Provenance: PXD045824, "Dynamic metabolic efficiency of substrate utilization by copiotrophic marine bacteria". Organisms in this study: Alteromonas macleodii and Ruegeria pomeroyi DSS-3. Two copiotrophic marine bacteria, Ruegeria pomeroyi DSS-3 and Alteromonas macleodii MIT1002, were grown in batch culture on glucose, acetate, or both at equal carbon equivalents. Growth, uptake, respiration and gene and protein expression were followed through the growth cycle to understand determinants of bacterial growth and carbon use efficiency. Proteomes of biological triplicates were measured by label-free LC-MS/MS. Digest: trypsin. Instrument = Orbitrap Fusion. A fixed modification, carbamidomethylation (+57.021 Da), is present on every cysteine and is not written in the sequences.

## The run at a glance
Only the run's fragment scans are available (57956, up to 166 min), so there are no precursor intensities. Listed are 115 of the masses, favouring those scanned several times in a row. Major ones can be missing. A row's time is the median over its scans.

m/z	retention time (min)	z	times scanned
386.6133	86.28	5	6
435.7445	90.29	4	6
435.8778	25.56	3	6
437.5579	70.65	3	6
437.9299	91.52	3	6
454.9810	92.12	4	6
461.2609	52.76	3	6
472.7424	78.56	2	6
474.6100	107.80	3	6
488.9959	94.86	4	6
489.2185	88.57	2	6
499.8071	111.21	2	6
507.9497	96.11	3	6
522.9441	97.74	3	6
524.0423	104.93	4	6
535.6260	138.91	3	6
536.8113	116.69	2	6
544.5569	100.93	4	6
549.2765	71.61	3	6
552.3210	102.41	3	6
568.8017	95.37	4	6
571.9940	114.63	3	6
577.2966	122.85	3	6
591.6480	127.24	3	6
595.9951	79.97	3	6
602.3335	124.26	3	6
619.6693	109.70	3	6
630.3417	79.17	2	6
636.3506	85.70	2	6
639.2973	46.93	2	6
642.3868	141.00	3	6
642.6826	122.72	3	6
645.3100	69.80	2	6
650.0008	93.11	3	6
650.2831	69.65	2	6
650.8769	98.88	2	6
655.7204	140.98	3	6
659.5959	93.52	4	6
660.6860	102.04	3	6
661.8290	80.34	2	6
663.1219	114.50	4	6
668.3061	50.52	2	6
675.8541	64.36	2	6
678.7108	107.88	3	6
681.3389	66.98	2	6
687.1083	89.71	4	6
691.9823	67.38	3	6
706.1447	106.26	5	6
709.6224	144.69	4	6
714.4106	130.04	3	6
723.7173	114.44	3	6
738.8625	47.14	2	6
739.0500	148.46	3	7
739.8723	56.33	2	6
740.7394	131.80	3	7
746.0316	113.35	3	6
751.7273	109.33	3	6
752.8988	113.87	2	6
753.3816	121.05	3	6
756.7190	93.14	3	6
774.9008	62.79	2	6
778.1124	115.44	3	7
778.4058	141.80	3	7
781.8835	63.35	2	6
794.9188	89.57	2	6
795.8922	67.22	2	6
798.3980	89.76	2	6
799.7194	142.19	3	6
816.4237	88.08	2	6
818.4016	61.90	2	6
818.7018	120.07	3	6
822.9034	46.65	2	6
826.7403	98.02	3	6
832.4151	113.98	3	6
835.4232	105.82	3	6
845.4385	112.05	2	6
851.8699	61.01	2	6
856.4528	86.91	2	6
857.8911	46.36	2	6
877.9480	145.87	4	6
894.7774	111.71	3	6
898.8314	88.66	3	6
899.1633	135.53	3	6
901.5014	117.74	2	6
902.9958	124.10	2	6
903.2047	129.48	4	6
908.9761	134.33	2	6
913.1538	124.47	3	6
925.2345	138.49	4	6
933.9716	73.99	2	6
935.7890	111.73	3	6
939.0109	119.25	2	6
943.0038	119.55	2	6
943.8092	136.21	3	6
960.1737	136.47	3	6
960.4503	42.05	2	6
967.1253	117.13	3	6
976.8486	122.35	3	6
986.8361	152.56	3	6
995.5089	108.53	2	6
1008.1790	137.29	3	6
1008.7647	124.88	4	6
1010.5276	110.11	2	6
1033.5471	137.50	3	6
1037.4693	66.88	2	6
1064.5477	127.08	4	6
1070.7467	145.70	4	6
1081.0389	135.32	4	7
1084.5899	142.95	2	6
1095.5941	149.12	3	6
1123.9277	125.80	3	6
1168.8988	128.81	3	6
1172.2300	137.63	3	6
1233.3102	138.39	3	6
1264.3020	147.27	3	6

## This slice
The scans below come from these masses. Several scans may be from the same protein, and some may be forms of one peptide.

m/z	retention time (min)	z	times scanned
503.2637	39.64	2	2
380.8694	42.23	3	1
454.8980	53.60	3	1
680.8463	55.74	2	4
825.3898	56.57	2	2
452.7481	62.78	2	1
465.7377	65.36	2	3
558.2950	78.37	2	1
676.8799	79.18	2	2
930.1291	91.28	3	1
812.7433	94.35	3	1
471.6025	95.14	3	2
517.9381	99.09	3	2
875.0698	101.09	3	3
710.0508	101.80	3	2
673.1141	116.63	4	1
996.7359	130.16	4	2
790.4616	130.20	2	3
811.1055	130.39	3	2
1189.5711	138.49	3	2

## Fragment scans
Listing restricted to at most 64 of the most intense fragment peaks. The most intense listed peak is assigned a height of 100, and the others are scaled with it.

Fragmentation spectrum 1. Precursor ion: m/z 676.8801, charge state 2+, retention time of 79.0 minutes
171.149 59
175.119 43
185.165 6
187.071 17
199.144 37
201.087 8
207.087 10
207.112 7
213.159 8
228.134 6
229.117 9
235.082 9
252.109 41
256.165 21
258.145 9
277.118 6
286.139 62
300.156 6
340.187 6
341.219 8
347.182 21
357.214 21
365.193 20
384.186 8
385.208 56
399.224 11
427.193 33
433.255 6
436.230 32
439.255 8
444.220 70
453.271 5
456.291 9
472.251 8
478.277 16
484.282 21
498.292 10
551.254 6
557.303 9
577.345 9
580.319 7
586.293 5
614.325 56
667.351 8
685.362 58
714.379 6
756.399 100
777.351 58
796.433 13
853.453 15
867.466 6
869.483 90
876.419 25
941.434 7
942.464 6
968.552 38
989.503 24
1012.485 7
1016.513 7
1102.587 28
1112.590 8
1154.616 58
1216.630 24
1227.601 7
Potential peptides:
1. VVGEVIAAGIPGDR - 0.99
Source protein: Citramalate synthase (SPO2130, Q5LRJ7)
Fragment ions:
- a2, 171.149
- y1, 175.119
- internal VI-CO, 185.165
- internal GE, 187.071
- b2, 199.144
- internal VI, 213.159
- internal EV, 229.117
- b3, 256.165
- internal VGE, 286.139
- a4, 357.214
- b4, 385.208
- internal GEVI, 399.224
- y4-NH3, 427.193
- y4, 444.220
- y5, 557.303
- y6, 614.325
- y7-H2O, 667.351
- y7, 685.362
- y8, 756.399
- y9, 869.483
- y10, 968.552
- y12, 1154.616
Apparently also in the isolation window: HNLLVPEDFGGR (2+), giving b2 252.109, b3 365.193, y4 436.230, b4 478.277, y5 551.254, b5 577.345, y7 777.351, y8 876.419, y9 989.503, y10 1102.587, y11 1216.630

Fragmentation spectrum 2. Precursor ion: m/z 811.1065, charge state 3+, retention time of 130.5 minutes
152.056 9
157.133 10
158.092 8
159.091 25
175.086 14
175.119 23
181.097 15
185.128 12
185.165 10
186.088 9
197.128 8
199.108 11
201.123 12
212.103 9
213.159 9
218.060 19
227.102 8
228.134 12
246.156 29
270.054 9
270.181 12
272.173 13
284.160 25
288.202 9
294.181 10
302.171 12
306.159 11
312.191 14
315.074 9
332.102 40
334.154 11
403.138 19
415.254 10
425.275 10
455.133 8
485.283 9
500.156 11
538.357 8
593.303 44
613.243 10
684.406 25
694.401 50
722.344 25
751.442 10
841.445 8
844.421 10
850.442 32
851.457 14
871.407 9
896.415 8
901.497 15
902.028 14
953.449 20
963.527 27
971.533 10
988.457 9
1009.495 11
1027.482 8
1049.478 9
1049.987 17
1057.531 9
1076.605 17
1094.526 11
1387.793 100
Potential peptides:
1. CGNANLTSLIPTLLLKEPYASR - 0.90
Source protein: Citramalate synthase (SPO2130, Q5LRJ7)
Fragment ions:
- y1-NH3, 158.092
- y1, 175.119
- internal PT-H2O, 181.097
- internal NA, 186.088
- internal PT, 199.108
- internal SL, 201.123
- b2, 218.060
- internal EP, 227.102
- internal NL, 228.134
- internal LTS-H2O, 284.160
- internal IPT-H2O, 294.181
- internal LTS, 302.171
- internal IPT, 312.191
- b3-NH3, 315.074
- b3, 332.102
- b4, 403.138
- internal LTSL, 415.254
- internal LIPT, 425.275
- b5-NH3, 500.156
- internal PTLLL, 538.357
- y5, 593.303
- b6-NH3, 613.243
- y12^2+, 694.401
- y6, 722.344
- y7, 850.442
- y8, 963.527
- b10-NH3, 1027.482
- y9, 1076.605
- y12, 1387.793

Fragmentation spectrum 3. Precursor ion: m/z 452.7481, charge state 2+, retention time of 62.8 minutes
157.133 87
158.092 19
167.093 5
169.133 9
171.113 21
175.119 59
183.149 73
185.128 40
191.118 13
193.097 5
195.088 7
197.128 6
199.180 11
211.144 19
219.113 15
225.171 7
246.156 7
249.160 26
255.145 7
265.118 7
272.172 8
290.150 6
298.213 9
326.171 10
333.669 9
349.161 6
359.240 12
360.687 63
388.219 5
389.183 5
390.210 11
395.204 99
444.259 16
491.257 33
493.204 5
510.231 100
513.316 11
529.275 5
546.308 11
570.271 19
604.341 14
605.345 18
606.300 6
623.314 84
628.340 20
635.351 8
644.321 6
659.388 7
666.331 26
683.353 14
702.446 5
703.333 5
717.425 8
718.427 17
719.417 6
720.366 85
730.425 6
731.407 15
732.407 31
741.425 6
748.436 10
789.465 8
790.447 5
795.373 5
Potential peptides:
1. AIPLDGYR - 0.99
Source protein: Saccharopine dehydrogenase [NAD(+), L-lysine-forming] (lkr, Q5LNA5)
Fragment ions:
- a2, 157.133
- y1-NH3, 158.092
- y1, 175.119
- internal IP-CO, 183.149
- b2, 185.128
- internal IP, 211.144
- internal PLD, 326.171
- y6^2+, 360.687
- y3, 395.204
- y4-NH3, 493.204
- y4, 510.231
- y5, 623.314
- y6, 720.366
Apparently also in the isolation window: LALITGASR (2+), giving b3 298.213, y4 390.210, y5 491.257, y6 604.341, y7 717.425

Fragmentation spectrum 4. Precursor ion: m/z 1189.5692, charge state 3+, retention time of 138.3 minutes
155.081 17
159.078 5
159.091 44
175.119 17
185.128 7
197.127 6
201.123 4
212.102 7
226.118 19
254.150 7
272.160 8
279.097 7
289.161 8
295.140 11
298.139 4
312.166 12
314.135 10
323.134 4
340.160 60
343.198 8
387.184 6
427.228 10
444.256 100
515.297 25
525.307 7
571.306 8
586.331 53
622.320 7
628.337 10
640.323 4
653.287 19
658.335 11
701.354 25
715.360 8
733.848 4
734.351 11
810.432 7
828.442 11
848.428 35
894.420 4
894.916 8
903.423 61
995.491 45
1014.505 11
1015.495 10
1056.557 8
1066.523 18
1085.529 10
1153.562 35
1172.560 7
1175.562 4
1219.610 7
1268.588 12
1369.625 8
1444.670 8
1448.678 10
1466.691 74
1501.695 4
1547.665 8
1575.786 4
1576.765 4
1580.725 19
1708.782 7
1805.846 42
Potential peptides:
1. IASALDSLGIDYIEGGWPGANPTDSAFFDAAPATR - 0.99
Source protein: Citramalate synthase (SPO2130, Q5LRJ7)
Fragment ions:
- internal PG, 155.081
- internal AS, 159.078
- imm W, 159.091
- y1, 175.119
- b2, 185.128
- internal SL, 201.123
- internal NP, 212.102
- internal PGA, 226.118
- b3-H2O, 254.150
- b3, 272.160
- internal DY, 279.097
- internal PTD, 314.135
- internal PGAN, 340.160
- b4, 343.198
- internal SALD, 387.184
- y4-NH3, 427.228
- y4, 444.256
- y5, 515.297
- b6, 571.306
- y6, 586.331
- b7-H2O, 640.323
- b7, 658.335
- y7, 701.354
- y14^2+, 733.848
- b9-H2O, 810.432
- b9, 828.442
- y8, 848.428
- y18-H2O^2+, 894.420
- y18-NH3^2+, 894.916
- y18^2+, 903.423
- y9, 995.491
- b11, 1056.557
- y10, 1066.523
- y11, 1153.562
- b12, 1219.610
- y12, 1268.588
- y13, 1369.625
- y14-H2O, 1448.678
- y14, 1466.691
- b16, 1575.786
- y15, 1580.725
- y17, 1708.782
- y18, 1805.846

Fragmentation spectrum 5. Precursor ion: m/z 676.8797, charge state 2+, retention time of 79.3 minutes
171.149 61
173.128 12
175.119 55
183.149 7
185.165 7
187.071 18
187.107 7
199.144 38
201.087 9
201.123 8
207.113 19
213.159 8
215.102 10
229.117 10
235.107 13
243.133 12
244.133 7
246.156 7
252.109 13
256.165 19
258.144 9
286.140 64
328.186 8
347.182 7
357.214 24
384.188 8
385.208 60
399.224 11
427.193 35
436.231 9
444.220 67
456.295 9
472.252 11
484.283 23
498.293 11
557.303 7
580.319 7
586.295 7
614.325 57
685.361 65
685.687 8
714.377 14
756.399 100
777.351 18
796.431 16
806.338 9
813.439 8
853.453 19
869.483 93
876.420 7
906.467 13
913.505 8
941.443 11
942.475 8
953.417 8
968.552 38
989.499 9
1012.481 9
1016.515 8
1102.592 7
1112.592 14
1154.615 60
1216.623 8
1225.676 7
The same precursor as scan 1 and at about the same time. Recurring here: scan 1's y4, y5, y6, y7, y8, y9, y10 and y12.
Potential peptides:
1. VVGEVIAAGIPGDR - 0.99
Source protein: Citramalate synthase (SPO2130, Q5LRJ7)
Fragment ions:
- a2, 171.149
- y1, 175.119
- internal VI-CO, 185.165
- internal GE, 187.071
- b2, 199.144
- internal EV-CO, 201.123
- internal VI, 213.159
- internal EV, 229.117
- b3, 256.165
- internal VGE, 286.140
- a4, 357.214
- b4, 385.208
- internal GEVI, 399.224
- y4-NH3, 427.193
- y4, 444.220
- y5, 557.303
- y6, 614.325
- y7, 685.361
- y8, 756.399
- y9, 869.483
- y10, 968.552
- y12, 1154.615
Apparently also in the isolation window: HNLLVPEDFGGR (2+), giving b2 252.109, y4 436.231, y7 777.351, y8 876.420, y9 989.499, y10 1102.592, y11 1216.623

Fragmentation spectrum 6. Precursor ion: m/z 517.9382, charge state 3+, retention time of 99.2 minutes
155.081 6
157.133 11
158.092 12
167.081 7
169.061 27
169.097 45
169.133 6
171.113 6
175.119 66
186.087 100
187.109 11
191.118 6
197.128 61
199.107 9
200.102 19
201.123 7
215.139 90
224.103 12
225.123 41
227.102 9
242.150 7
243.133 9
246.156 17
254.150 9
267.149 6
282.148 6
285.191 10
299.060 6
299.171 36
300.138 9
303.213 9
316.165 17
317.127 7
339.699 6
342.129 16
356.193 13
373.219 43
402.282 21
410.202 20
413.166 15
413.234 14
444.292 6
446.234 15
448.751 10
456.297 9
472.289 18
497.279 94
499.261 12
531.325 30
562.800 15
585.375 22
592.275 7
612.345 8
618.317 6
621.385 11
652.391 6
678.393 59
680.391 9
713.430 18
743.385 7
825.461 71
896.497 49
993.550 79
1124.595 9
Potential peptides:
1. ELGQMPAFFEVKR - 0.99
Source protein: Citramalate synthase (SPO2130, Q5LRJ7)
Fragment ions:
- y1-NH3, 158.092
- internal PA, 169.097
- internal LG, 171.113
- y1, 175.119
- internal GQ, 186.087
- a2, 215.139
- b2-H2O, 225.123
- b2, 243.133
- b3-H2O, 282.148
- internal LGQ, 299.171
- internal MPA, 300.138
- y2, 303.213
- internal PAF, 316.165
- internal GQM, 317.127
- y5^2+, 339.699
- y3, 402.282
- b4-H2O, 410.202
- y6^2+, 413.234
- y7^2+, 448.751
- y8^2+, 497.279
- y4, 531.325
- y9^2+, 562.800
- internal PAFFE, 592.275
- y10-NH3^2+, 618.317
- y5, 678.393
- y6, 825.461
- y7, 896.497
- y8, 993.550
- y9, 1124.595
Apparently also in the isolation window: AAGLPEDAIQLVPTR (3+), giving b3 200.102, y3 373.219, y4 472.289, y5 585.375, y6 713.430

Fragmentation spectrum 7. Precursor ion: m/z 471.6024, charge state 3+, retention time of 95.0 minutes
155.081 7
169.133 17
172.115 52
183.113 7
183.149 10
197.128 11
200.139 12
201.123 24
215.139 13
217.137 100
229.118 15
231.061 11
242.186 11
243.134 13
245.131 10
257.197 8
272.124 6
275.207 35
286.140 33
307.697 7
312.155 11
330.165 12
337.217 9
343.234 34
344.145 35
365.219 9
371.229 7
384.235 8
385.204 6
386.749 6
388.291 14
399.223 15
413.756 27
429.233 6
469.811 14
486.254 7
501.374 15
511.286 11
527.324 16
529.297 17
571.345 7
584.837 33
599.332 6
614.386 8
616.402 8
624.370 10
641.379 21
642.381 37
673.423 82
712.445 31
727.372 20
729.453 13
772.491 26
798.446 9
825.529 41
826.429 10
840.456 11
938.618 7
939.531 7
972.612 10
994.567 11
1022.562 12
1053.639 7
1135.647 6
Potential peptides:
1. MLDDILNRVPVK - 0.99
Source protein: Citramalate synthase (SPO2130, Q5LRJ7)
Fragment ions:
- a2, 217.137
- b2, 245.131
- y3, 343.234
- internal LDD, 344.145
- internal LNR, 384.235
- y8^2+, 469.811
- b8^2+, 486.254
- y9^2+, 527.324
- y10^2+, 584.837
- y11^2+, 641.379
- y6, 712.445
- y7, 825.529
- y8, 938.618
- y9, 1053.639
Apparently also in the isolation window: AKLESLVGDLIKK (3+), giving b2 200.139, y2 275.207, y3 388.291, y4 501.374, b5 529.297, y5 616.402, b6 642.381, y6 673.423, y7 772.491, y9 972.612

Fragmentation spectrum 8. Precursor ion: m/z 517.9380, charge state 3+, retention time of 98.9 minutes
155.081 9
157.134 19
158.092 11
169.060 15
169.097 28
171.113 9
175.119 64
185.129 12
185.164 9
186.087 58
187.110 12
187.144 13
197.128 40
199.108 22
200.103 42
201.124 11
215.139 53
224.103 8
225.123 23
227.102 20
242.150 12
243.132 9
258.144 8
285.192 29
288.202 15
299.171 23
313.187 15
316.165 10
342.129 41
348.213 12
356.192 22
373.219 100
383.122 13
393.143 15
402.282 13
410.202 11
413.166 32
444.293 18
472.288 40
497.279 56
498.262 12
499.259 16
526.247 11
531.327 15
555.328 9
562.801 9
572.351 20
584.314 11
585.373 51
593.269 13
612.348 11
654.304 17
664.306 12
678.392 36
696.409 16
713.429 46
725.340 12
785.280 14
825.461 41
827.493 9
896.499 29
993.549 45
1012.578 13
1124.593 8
The same precursor as scan 6 and at about the same time. Shared peaks include scan 6's y4, y5, y6, y7, y8, y8^2+, y9 and y9^2+.
Potential peptides:
1. ELGQMPAFFEVKR - 0.99
Source protein: Citramalate synthase (SPO2130, Q5LRJ7)
Fragment ions:
- y1-NH3, 158.092
- y1, 175.119
- a2, 215.139
- b2-H2O, 225.123
- b2, 243.132
- internal LGQ, 299.171
- internal PAF, 316.165
- y3, 402.282
- b4-H2O, 410.202
- y8^2+, 497.279
- y4, 531.327
- y9^2+, 562.801
- y5, 678.392
- y6, 825.461
- y7, 896.499
- y8, 993.549
- y9, 1124.593
Apparently also in the isolation window: AAGLPEDAIQLVPTR (3+), giving b3 200.103, b4 313.187, y3 373.219, y4 472.288, y5 585.373, b7 654.304, y6 713.429, y9 1012.578

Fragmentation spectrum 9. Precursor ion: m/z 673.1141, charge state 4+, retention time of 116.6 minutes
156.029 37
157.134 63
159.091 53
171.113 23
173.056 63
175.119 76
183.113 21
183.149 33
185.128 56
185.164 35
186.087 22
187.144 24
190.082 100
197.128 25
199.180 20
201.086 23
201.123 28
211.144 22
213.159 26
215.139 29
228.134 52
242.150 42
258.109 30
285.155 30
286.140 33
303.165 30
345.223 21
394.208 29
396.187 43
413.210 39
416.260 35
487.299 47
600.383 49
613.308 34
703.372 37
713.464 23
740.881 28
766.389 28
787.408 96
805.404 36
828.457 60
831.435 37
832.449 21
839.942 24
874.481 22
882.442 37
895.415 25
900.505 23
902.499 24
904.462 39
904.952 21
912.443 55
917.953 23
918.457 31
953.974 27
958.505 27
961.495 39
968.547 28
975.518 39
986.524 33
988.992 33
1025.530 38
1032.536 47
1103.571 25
Potential peptides:
1. AEQRPNEERVGLTPEGAAALIAAGLR - 0.90
Source protein: Saccharopine dehydrogenase [NAD(+), L-lysine-forming] (lkr, Q5LNA5)
Fragment ions:
- y1, 175.119
- b2, 201.086
- y3, 345.223
- y4, 416.260
- y5, 487.299
- y6, 600.383
- y7, 713.464
- b13^2+, 740.881
- b16^2+, 882.442
- b17^2+, 917.953
- b17^2+ isotope, 918.457
- b19^2+, 988.992

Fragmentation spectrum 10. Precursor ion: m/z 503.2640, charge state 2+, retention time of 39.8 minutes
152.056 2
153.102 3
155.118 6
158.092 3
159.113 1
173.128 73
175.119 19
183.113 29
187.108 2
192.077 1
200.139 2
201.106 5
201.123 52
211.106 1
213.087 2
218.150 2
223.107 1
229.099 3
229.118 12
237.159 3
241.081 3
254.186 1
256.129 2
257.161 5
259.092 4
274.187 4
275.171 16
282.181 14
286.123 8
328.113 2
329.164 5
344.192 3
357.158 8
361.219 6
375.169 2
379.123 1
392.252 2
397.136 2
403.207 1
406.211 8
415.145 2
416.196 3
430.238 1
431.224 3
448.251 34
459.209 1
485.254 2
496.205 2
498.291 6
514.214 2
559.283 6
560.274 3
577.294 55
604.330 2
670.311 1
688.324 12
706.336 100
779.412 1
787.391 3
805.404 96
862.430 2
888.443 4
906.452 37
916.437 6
Potential peptides:
1. VTVEESSVR - 0.99
Source protein: Saccharopine dehydrogenase [NAD(+), L-lysine-forming] (lkr, Q5LNA5)
Fragment ions:
- y1-NH3, 158.092
- internal SV-CO, 159.113
- a2, 173.128
- y1, 175.119
- b2-H2O, 183.113
- internal SV, 187.108
- b2, 201.123
- internal VE-H2O, 211.106
- internal VE, 229.118
- internal EE-H2O, 241.081
- y2-NH3, 257.161
- internal EE, 259.092
- y2, 274.187
- b3-H2O, 282.181
- y3-NH3, 344.192
- y3, 361.219
- y7^2+, 403.207
- y4-H2O, 430.238
- y4-NH3, 431.224
- y4, 448.251
- internal TVEE, 459.209
- y5-H2O, 559.283
- y5, 577.294
- y6-H2O, 688.324
- y6, 706.336
- y7-H2O, 787.391
- y7, 805.404
- y8-H2O, 888.443
- y8, 906.452

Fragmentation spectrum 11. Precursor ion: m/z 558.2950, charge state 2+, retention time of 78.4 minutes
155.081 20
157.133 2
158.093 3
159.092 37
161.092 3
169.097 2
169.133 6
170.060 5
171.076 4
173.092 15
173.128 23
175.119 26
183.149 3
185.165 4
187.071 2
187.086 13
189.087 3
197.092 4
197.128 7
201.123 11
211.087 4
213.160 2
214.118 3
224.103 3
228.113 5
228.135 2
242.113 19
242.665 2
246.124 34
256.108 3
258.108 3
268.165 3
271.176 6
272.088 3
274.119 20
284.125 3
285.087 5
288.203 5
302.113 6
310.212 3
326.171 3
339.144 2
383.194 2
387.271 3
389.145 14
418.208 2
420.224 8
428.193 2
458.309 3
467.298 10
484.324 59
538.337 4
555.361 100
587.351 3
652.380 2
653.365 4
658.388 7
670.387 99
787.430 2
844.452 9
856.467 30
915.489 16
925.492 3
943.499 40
Potential peptides:
1. ATSWDAPVLR - 0.99
Source protein: Saccharopine dehydrogenase [NAD(+), L-lysine-forming] (lkr, Q5LNA5)
Fragment ions:
- b2-H2O, 155.081
- y1-NH3, 158.093
- imm W, 159.092
- internal TS-CO, 161.092
- internal AP, 169.097
- internal PV-CO, 169.133
- internal TS-H2O, 171.076
- b2, 173.092
- y1, 175.119
- internal VL-CO, 185.165
- internal DA, 187.071
- internal TS, 189.087
- internal PV, 197.128
- internal VL, 213.160
- b3-H2O, 242.113
- internal SW-CO, 246.124
- internal SW-H2O, 256.108
- internal APV, 268.165
- y2-NH3, 271.176
- internal SW, 274.119
- internal DAP, 284.125
- y2, 288.203
- internal WD, 302.113
- internal PVL, 310.212
- internal DAPV, 383.194
- y3, 387.271
- internal SWD, 389.145
- y7-NH3^2+, 420.224
- b4-H2O, 428.193
- y4-NH3, 467.298
- y4, 484.324
- y5-NH3, 538.337
- y5, 555.361
- y6-H2O, 652.380
- y6-NH3, 653.365
- y6, 670.387
- y7, 856.467
- y8-H2O, 925.492
- y8, 943.499

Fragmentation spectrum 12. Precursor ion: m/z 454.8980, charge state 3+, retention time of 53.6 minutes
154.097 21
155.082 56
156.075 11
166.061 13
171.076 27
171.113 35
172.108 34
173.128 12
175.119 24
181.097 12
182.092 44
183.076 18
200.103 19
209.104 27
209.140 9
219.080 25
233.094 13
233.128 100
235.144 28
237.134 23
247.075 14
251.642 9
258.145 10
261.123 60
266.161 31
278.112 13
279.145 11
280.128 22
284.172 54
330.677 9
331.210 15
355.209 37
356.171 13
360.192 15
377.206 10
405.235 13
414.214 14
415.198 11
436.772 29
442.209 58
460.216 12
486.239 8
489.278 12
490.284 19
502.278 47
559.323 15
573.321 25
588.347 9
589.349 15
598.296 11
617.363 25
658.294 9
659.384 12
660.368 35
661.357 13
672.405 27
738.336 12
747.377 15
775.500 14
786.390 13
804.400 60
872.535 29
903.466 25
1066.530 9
Potential peptides:
1. QAPYVGSSAFAHK - 0.99
Source protein: Citramalate synthase (SPO2130, Q5LRJ7)
Fragment ions:
- a2, 172.108
- b2-H2O, 182.092
- b2-NH3, 183.076
- b2, 200.103
- y4^2+, 251.642
- y2-H2O, 266.161
- b3-H2O, 279.145
- b3-NH3, 280.128
- y2, 284.172
- y6^2+, 330.677
- y3, 355.209
- internal FAH, 356.171
- internal PYV, 360.192
- b4-H2O, 442.209
- b4, 460.216
- y4, 502.278
- b6-H2O, 598.296
- y7, 747.377
- y8-H2O, 786.390
- y8, 804.400
- y9, 903.466
- y10, 1066.530

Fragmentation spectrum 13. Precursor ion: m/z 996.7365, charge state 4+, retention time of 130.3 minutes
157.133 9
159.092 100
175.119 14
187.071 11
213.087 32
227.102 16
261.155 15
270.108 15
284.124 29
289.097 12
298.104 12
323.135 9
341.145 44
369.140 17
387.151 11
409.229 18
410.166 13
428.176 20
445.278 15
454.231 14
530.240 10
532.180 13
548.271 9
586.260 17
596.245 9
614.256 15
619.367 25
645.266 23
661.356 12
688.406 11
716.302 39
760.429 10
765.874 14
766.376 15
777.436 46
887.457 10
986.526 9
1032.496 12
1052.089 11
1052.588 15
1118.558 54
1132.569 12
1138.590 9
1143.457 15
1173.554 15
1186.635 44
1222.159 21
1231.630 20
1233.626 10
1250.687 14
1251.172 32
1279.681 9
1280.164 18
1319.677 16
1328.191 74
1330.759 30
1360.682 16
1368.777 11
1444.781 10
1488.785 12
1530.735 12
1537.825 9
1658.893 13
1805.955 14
Potential peptides:
1. DAGCQIAPENSWPDAPGDAIIFGLKELPEDGTPLPHR - 0.99
Source protein: Saccharopine dehydrogenase [NAD(+), L-lysine-forming] (lkr, Q5LNA5)
Fragment ions:
- imm W, 159.092
- y1, 175.119
- b2, 187.071
- internal PD, 213.087
- internal PE, 227.102
- internal PGD, 270.108
- internal PDA, 284.124
- internal CQ, 289.097
- internal PEN-H2O, 323.135
- internal PEN, 341.145
- y3, 409.229
- internal PENS, 428.176
- internal AIIF, 445.278
- y12^3+, 454.231
- b5, 532.180
- internal PENSW, 614.256
- y5, 619.367
- b6, 645.266
- b7, 716.302
- y7, 777.436
- y19^2+, 1052.089
- y19^2+ isotope, 1052.588
- y10, 1118.558
- y22^2+, 1186.635
- y23^2+, 1222.159
- y11, 1231.630
- y24^2+, 1279.681
- y25-NH3^2+, 1319.677
- y25^2+, 1328.191
- y12, 1360.682
- y13, 1488.785
- y15, 1658.893
- y16, 1805.955

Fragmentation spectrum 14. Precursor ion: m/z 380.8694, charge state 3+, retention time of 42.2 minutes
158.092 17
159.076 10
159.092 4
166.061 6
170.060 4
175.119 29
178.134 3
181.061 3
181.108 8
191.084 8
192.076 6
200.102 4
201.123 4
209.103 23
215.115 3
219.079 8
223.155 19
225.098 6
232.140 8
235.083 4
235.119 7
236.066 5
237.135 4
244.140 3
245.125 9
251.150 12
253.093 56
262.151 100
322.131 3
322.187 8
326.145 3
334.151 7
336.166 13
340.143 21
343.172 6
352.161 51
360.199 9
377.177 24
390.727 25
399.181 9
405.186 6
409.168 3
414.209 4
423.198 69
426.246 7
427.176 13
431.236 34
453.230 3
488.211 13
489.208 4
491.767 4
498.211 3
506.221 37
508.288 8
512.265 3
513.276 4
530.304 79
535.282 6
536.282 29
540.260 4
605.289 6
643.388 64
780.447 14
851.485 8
Potential peptides:
1. ASMAHIVAQGR - 0.99
Source protein: Citramalate synthase (SPO2130, Q5LRJ7)
Fragment ions:
- y1-NH3, 158.092
- b2, 159.076
- y1, 175.119
- y2-NH3, 215.115
- y2, 232.140
- internal AHI, 322.187
- internal MAH, 340.143
- y3-NH3, 343.172
- y3, 360.199
- y7^2+, 390.727
- y4-NH3, 414.209
- y8^2+, 426.246
- internal SMAH, 427.176
- y4, 431.236
- internal MAHI, 453.230
- y9^2+, 491.767
- b5, 498.211
- y5-NH3, 513.276
- y5, 530.304
- y10^2+, 535.282
- y6, 643.388
- y7, 780.447
- y8, 851.485

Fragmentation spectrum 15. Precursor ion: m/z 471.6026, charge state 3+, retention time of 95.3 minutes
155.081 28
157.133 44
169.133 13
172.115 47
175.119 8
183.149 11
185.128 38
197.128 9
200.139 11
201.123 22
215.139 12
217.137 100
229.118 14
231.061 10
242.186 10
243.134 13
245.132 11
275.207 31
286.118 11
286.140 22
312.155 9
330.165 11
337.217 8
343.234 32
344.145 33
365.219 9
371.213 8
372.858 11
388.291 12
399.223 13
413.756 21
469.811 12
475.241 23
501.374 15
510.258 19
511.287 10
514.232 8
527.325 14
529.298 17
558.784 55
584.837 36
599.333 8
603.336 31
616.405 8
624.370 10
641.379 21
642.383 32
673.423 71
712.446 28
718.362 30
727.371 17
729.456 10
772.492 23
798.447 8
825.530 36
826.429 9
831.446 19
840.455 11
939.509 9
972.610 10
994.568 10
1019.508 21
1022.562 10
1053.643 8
Same precursor as scan 7 and at about the same time. Recurring here: scan 7's y3, y6, y7, y8^2+, y9, y9^2+, y10^2+ and y11^2+.
Potential peptides:
1. MLDDILNRVPVK - 0.99
Source protein: Citramalate synthase (SPO2130, Q5LRJ7)
Fragment ions:
- a2, 217.137
- b2, 245.132
- y3, 343.234
- internal LDD, 344.145
- y8^2+, 469.811
- y9^2+, 527.325
- y10^2+, 584.837
- y11^2+, 641.379
- y6, 712.446
- y7, 825.530
- y9, 1053.643
Apparently also in the isolation window: AKLESLVGDLIKK (3+), giving b2 200.139, y2 275.207, y3 388.291, y4 501.374, b5 529.298, y5 616.405, b6 642.383, y6 673.423, y7 772.492, y9 972.610

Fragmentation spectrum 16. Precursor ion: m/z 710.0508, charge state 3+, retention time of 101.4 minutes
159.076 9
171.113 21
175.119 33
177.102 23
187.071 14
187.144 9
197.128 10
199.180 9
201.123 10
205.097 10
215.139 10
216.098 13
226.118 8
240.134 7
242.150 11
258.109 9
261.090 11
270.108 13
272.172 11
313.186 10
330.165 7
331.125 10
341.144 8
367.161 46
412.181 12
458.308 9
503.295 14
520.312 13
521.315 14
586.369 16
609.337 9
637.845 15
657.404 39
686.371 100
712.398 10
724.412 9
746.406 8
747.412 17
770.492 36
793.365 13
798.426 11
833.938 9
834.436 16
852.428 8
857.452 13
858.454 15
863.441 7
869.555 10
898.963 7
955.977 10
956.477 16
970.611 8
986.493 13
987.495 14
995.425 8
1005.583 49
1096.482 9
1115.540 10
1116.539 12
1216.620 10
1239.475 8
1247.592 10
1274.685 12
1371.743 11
Potential peptides:
1. LTDAGLSVPPGDPALGHILER - 0.90
Source protein: Citramalate synthase (SPO2130, Q5LRJ7)
Fragment ions:
- y1, 175.119
- a2, 187.144
- b2-H2O, 197.128
- b2, 215.139
- internal PGD, 270.108
- b3, 330.165
- internal GDPA, 341.144
- internal PPGD, 367.161
- y9^2+, 503.295
- y12^2+, 637.845
- y13^2+, 686.371
- y6, 724.412
- y9, 1005.583
- y12, 1274.685
- y13, 1371.743
Apparently also in the isolation window: AGIAISDPFCVDR (2+), giving b3 242.150, b4 313.186, y6 793.365, y8 995.425

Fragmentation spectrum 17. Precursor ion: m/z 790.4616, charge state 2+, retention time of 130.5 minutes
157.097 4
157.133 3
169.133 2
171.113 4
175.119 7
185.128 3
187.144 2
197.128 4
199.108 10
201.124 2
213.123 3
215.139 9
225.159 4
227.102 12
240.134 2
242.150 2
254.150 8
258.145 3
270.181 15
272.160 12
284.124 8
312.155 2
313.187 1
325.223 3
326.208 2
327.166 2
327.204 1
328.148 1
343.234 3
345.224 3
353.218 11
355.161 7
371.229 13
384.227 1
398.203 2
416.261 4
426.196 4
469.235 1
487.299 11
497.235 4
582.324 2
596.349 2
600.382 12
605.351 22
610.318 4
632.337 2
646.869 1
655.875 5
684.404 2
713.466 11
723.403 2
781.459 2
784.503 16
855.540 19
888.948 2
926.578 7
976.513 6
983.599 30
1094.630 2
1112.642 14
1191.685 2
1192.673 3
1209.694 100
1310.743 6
Relative to scan 9, this peptide measures about 1109.52 Da lighter. Shared peaks include that scan's y1, y3, y4, y5, y6 and y7.
Potential peptides:
1. VGLTPEGAAALIAAGLR - 0.99
Source protein: Saccharopine dehydrogenase [NAD(+), L-lysine-forming] (lkr, Q5LNA5)
Fragment ions:
- b2, 157.097
- internal AL-CO, 157.133
- internal GL, 171.113
- y1, 175.119
- internal AL, 185.128
- internal LT-CO, 187.144
- internal LT-H2O, 197.128
- internal TP, 199.108
- internal LT, 215.139
- internal PE, 227.102
- internal AGL, 242.150
- internal GLT-H2O, 254.150
- b3, 270.181
- internal GLT, 272.160
- internal PEG, 284.124
- internal IAAG, 313.187
- internal AAAL, 327.204
- internal TPE, 328.148
- a4, 343.234
- y3, 345.224
- b4-H2O, 353.218
- internal PEGA, 355.161
- b4, 371.229
- y4, 416.261
- internal PEGAA, 426.196
- y5, 487.299
- internal PEGAAA, 497.235
- y13-H2O^2+, 596.349
- y6, 600.382
- y13^2+, 605.351
- y14-H2O^2+, 646.869
- y14^2+, 655.875
- y7, 713.466
- precursor-H2O^2+, 781.459
- y8, 784.503
- y9, 855.540
- y10, 926.578
- y11, 983.599
- y12-H2O, 1094.630
- y12, 1112.642
- y13-H2O, 1191.685
- y13-NH3, 1192.673
- y13, 1209.694
- y14, 1310.743

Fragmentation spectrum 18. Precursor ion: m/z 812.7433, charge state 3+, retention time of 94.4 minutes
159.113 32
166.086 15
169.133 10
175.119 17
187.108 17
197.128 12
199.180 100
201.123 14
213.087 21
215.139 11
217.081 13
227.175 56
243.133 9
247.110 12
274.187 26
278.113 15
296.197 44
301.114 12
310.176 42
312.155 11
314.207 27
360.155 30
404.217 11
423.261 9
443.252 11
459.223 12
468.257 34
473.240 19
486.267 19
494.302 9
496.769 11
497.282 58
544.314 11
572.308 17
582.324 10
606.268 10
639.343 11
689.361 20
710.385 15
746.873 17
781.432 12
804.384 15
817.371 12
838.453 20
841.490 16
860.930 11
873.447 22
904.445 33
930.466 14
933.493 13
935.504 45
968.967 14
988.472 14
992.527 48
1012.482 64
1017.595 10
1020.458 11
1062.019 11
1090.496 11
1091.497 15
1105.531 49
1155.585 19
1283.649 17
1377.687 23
Potential peptides:
1. LLSVSESLDDTGSDRGPVNALYK - 0.99
Source protein: Citramalate synthase (SPO2130, Q5LRJ7)
Fragment ions:
- internal SV-CO, 159.113
- internal SV, 187.108
- a2, 199.180
- internal LS, 201.123
- internal SE, 217.081
- b2, 227.175
- b3-H2O, 296.197
- y2, 310.176
- b3, 314.207
- y3, 423.261
- y4, 494.302
- y13^2+, 689.361
- y14^2+, 746.873
- y15^2+, 804.384
- y16^2+, 860.930
- y17^2+, 904.445
- y18^2+, 968.967
- y19^2+, 1012.482
- y9, 1017.595
- y20^2+, 1062.019
- y21^2+, 1105.531
Apparently also in the isolation window: VPDFIPKDQIGAYGPGGNIPAGPR (3+), giving y1 175.119, b2 197.128, b3 312.155, b4 459.223, y5 497.282, b5 572.308, y8 781.432, y9 838.453, y10 935.504, y11 992.527, y12 1155.585, y14 1283.649

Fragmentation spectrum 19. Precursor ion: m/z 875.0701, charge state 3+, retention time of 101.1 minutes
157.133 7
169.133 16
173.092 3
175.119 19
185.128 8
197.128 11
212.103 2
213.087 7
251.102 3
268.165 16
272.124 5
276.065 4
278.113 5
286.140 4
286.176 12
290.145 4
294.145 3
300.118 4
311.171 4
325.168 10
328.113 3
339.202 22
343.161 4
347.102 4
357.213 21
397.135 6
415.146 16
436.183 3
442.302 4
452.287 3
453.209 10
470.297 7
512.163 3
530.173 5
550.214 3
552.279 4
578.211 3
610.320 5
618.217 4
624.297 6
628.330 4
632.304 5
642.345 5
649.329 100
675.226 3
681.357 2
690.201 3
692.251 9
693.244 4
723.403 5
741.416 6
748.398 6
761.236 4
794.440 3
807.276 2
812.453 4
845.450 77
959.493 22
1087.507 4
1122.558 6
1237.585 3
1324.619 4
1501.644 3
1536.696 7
Potential peptides:
1. ALTAIGDVACDPDSDYNPVPVYDR - 0.99
Source protein: Saccharopine dehydrogenase [NAD(+), L-lysine-forming] (lkr, Q5LNA5)
Fragment ions:
- a2, 157.133
- internal PV-CO, 169.133
- internal TA, 173.092
- y1, 175.119
- b2, 185.128
- internal PV, 197.128
- internal NP, 212.103
- internal DP, 213.087
- b3-H2O, 268.165
- internal GDV, 272.124
- internal CD, 276.065
- internal YN, 278.113
- internal IGD, 286.140
- b3, 286.176
- y2, 290.145
- internal PDS, 300.118
- internal NPV, 311.171
- y5^2+, 325.168
- internal DPD, 328.113
- b4-H2O, 339.202
- internal GDVA, 343.161
- internal ACD, 347.102
- b4, 357.213
- internal DPDS, 415.146
- y3-NH3, 436.183
- a5, 442.302
- b5-H2O, 452.287
- y3, 453.209
- b5, 470.297
- y4, 552.279
- internal PDSDY, 578.211
- y5-NH3, 632.304
- b7, 642.345
- y5, 649.329
- internal PDSDYN, 692.251
- b8-H2O, 723.403
- b8, 741.416
- y6, 748.398
- b9-H2O, 794.440
- b9, 812.453
- y7, 845.450
- y8, 959.493
- b11, 1087.507
- y9, 1122.558
- y10, 1237.585
- y11, 1324.619
- b15, 1501.644
- y13, 1536.696

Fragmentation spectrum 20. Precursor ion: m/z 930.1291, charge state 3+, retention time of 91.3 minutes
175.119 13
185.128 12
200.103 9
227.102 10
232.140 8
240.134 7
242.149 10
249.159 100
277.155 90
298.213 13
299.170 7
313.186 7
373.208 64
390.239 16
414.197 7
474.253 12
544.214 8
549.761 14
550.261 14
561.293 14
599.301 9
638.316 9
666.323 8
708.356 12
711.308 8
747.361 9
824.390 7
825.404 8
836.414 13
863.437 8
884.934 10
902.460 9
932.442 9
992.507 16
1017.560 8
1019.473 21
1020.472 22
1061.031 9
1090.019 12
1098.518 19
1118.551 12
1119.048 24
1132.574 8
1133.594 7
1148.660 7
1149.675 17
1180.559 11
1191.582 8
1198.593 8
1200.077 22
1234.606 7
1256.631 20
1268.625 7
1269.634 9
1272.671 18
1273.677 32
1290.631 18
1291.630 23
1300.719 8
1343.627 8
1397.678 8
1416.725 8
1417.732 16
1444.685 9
Potential peptides:
1. LYLYDTTLRDGQQTQGVQFSTPEK - 0.90
Source protein: Citramalate synthase (SPO2130, Q5LRJ7)
Fragment ions:
- internal PE, 227.102
- a2, 249.159
- b2, 277.155
- y3, 373.208
- b3, 390.239
- y4, 474.253
- y5, 561.293
- y6, 708.356
- y7, 836.414
- y9, 992.507
- y19^2+, 1061.031
- y20^2+, 1118.551
- y20^2+ isotope, 1119.048
- y21^2+, 1200.077
- y22^2+, 1256.631

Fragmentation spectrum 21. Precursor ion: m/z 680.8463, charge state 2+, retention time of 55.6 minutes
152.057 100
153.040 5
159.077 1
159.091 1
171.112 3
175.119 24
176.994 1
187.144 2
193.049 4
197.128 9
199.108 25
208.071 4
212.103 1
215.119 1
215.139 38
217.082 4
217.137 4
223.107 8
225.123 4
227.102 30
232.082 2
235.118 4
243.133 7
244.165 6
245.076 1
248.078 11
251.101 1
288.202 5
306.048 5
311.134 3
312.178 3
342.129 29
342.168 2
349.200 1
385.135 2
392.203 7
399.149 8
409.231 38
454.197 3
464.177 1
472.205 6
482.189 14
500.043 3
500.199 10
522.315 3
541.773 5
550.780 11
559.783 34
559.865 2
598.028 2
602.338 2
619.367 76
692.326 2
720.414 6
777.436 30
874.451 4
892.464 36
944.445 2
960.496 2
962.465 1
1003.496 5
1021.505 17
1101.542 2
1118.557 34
Against scan 13, the neutral mass is about 2623.24 Da lighter. The peaks in common include that scan's y1, y3, y5, y7 and y10.
Potential peptides:
1. ELPEDGTPLPHR - 0.99
Source protein: Saccharopine dehydrogenase [NAD(+), L-lysine-forming] (lkr, Q5LNA5)
Fragment ions:
- internal GT, 159.077
- internal TP-CO, 171.112
- y1, 175.119
- internal TP, 199.108
- a2, 215.139
- internal ED-CO, 217.082
- b2-H2O, 225.123
- internal PE, 227.102
- internal PH, 235.118
- b2, 243.133
- internal ED, 245.076
- y2, 312.178
- internal PED, 342.129
- y3-NH3, 392.203
- internal PEDG, 399.149
- y3, 409.231
- internal PEDGT, 500.199
- y4, 522.315
- y10-H2O^2+, 550.780
- y10^2+, 559.783
- y5-NH3, 602.338
- y5, 619.367
- y6, 720.414
- y7, 777.436
- y8-H2O, 874.451
- y8, 892.464
- y9-H2O, 1003.496
- y9, 1021.505
- y10, 1118.557

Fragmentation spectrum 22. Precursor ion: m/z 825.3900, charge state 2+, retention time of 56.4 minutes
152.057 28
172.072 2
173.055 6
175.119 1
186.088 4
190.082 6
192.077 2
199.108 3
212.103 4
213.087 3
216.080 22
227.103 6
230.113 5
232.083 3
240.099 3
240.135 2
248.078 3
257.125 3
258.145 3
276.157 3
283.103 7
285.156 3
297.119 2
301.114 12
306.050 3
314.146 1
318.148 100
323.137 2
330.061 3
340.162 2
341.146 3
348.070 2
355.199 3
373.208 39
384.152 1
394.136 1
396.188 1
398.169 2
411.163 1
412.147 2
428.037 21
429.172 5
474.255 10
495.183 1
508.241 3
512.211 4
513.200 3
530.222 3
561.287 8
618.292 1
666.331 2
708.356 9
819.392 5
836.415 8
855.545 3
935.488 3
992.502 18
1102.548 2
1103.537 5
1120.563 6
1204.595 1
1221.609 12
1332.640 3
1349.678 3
Against scan 20, this peptide measures about 1138.60 Da lighter. Recurring here: scan 20's y3, y4, y5, y6, y7 and y9.
Potential peptides:
1. DGQQTQGVQFSTPEK - 0.99
Source protein: Citramalate synthase (SPO2130, Q5LRJ7)
Fragment ions:
- b2, 173.055
- internal GQ, 186.088
- internal TP, 199.108
- internal QT-H2O, 212.103
- internal PE, 227.103
- internal QT, 230.113
- internal QQ, 257.125
- y2-H2O, 258.145
- y2, 276.157
- b3-H2O, 283.103
- internal QGV, 285.156
- b3, 301.114
- internal GQQ, 314.146
- y3-H2O, 355.199
- y3, 373.208
- b4-H2O, 411.163
- b4-NH3, 412.147
- b4, 429.172
- y4, 474.255
- b5-H2O, 512.211
- b5, 530.222
- y5, 561.287
- y12-H2O^2+, 666.331
- y6, 708.356
- y7-NH3, 819.392
- y7, 836.415
- y8, 935.488
- y9, 992.502
- y10-H2O, 1102.548
- y10-NH3, 1103.537
- y10, 1120.563
- y11, 1221.609
- y12-NH3, 1332.640
- y12, 1349.678

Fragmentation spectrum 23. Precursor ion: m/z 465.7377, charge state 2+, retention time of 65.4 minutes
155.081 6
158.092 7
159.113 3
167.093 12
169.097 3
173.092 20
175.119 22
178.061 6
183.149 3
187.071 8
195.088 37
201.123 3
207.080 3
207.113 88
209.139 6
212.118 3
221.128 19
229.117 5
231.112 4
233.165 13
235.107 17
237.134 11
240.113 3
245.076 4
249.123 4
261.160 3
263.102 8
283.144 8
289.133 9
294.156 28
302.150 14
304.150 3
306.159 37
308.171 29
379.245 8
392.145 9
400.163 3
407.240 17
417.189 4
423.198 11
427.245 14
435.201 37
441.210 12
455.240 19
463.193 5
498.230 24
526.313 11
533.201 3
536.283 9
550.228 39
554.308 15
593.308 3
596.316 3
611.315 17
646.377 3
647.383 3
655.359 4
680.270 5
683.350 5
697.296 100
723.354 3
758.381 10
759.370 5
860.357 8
Potential peptides:
1. ATFLGHVEG - 0.99
Source protein: Saccharopine dehydrogenase [NAD(+), L-lysine-forming] (lkr, Q5LNA5)
Fragment ions:
- b2-H2O, 155.081
- b2, 173.092
- y2-H2O, 187.071
- b3-H2O, 302.150
- y3, 304.150
- y6^2+, 306.159
- y4-H2O, 423.198
- y4, 441.210
- y5, 498.230
- y6-H2O, 593.308
- y6, 611.315
- y7, 758.381
Apparently also in the isolation window: AYFDEMR (2+), giving y1 175.119, b2 235.107, y3 435.201, y4 550.228, y5 697.296, y6 860.357

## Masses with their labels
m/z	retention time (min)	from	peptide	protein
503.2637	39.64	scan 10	VTVEESSVR	lkr
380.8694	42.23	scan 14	ASMAHIVAQGR	Citramalate synthase (Q5LRJ7)
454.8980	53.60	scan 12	QAPYVGSSAFAHK	Citramalate synthase (Q5LRJ7)
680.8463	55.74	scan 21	ELPEDGTPLPHR	lkr
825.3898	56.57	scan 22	DGQQTQGVQFSTPEK	Citramalate synthase (Q5LRJ7)
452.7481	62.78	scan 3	AIPLDGYR	lkr
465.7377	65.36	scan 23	ATFLGHVEG	lkr
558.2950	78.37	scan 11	ATSWDAPVLR	lkr
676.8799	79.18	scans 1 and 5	VVGEVIAAGIPGDR	Citramalate synthase (Q5LRJ7)
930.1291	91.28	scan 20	LYLYDTTLRDGQQTQGVQFSTPEK	Citramalate synthase (Q5LRJ7)
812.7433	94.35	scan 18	LLSVSESLDDTGSDRGPVNALYK	Citramalate synthase (Q5LRJ7)
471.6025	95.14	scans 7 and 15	MLDDILNRVPVK	Citramalate synthase (Q5LRJ7)
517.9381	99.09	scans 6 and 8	ELGQMPAFFEVKR	Citramalate synthase (Q5LRJ7)
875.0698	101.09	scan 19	ALTAIGDVACDPDSDYNPVPVYDR	lkr
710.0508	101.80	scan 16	LTDAGLSVPPGDPALGHILER	Citramalate synthase (Q5LRJ7)
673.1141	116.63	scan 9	AEQRPNEERVGLTPEGAAALIAAGLR	lkr
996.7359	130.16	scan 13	DAGCQIAPENSWPDAPGDAIIFGLKELPEDGTPLPHR	lkr
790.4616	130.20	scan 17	VGLTPEGAAALIAAGLR	lkr
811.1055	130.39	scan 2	CGNANLTSLIPTLLLKEPYASR	Citramalate synthase (Q5LRJ7)
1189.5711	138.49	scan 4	IASALDSLGIDYIEGGWPGANPTDSAFFDAAPATR	Citramalate synthase (Q5LRJ7)

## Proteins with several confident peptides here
- Scans 1, 2, 4, 5, 6, 7, 8, 12, 14, 15, 16, 18, 20 and 22: 11 peptides of Citramalate synthase (SPO2130, Q5LRJ7). These scans cover residues 6-29, 32-66, 127-137, 189-202, 240-261, 280-304, 348-368, 393-405 and 437-459 of its 544 residues.
- Scans 3, 9, 10, 11, 13, 17, 19, 21 and 23: 9 peptides of Saccharopine dehydrogenase [NAD(+), L-lysine-forming] (lkr, Q5LNA5). These scans cover residues 8-87, 258-291 and 342-350 of its 350 residues.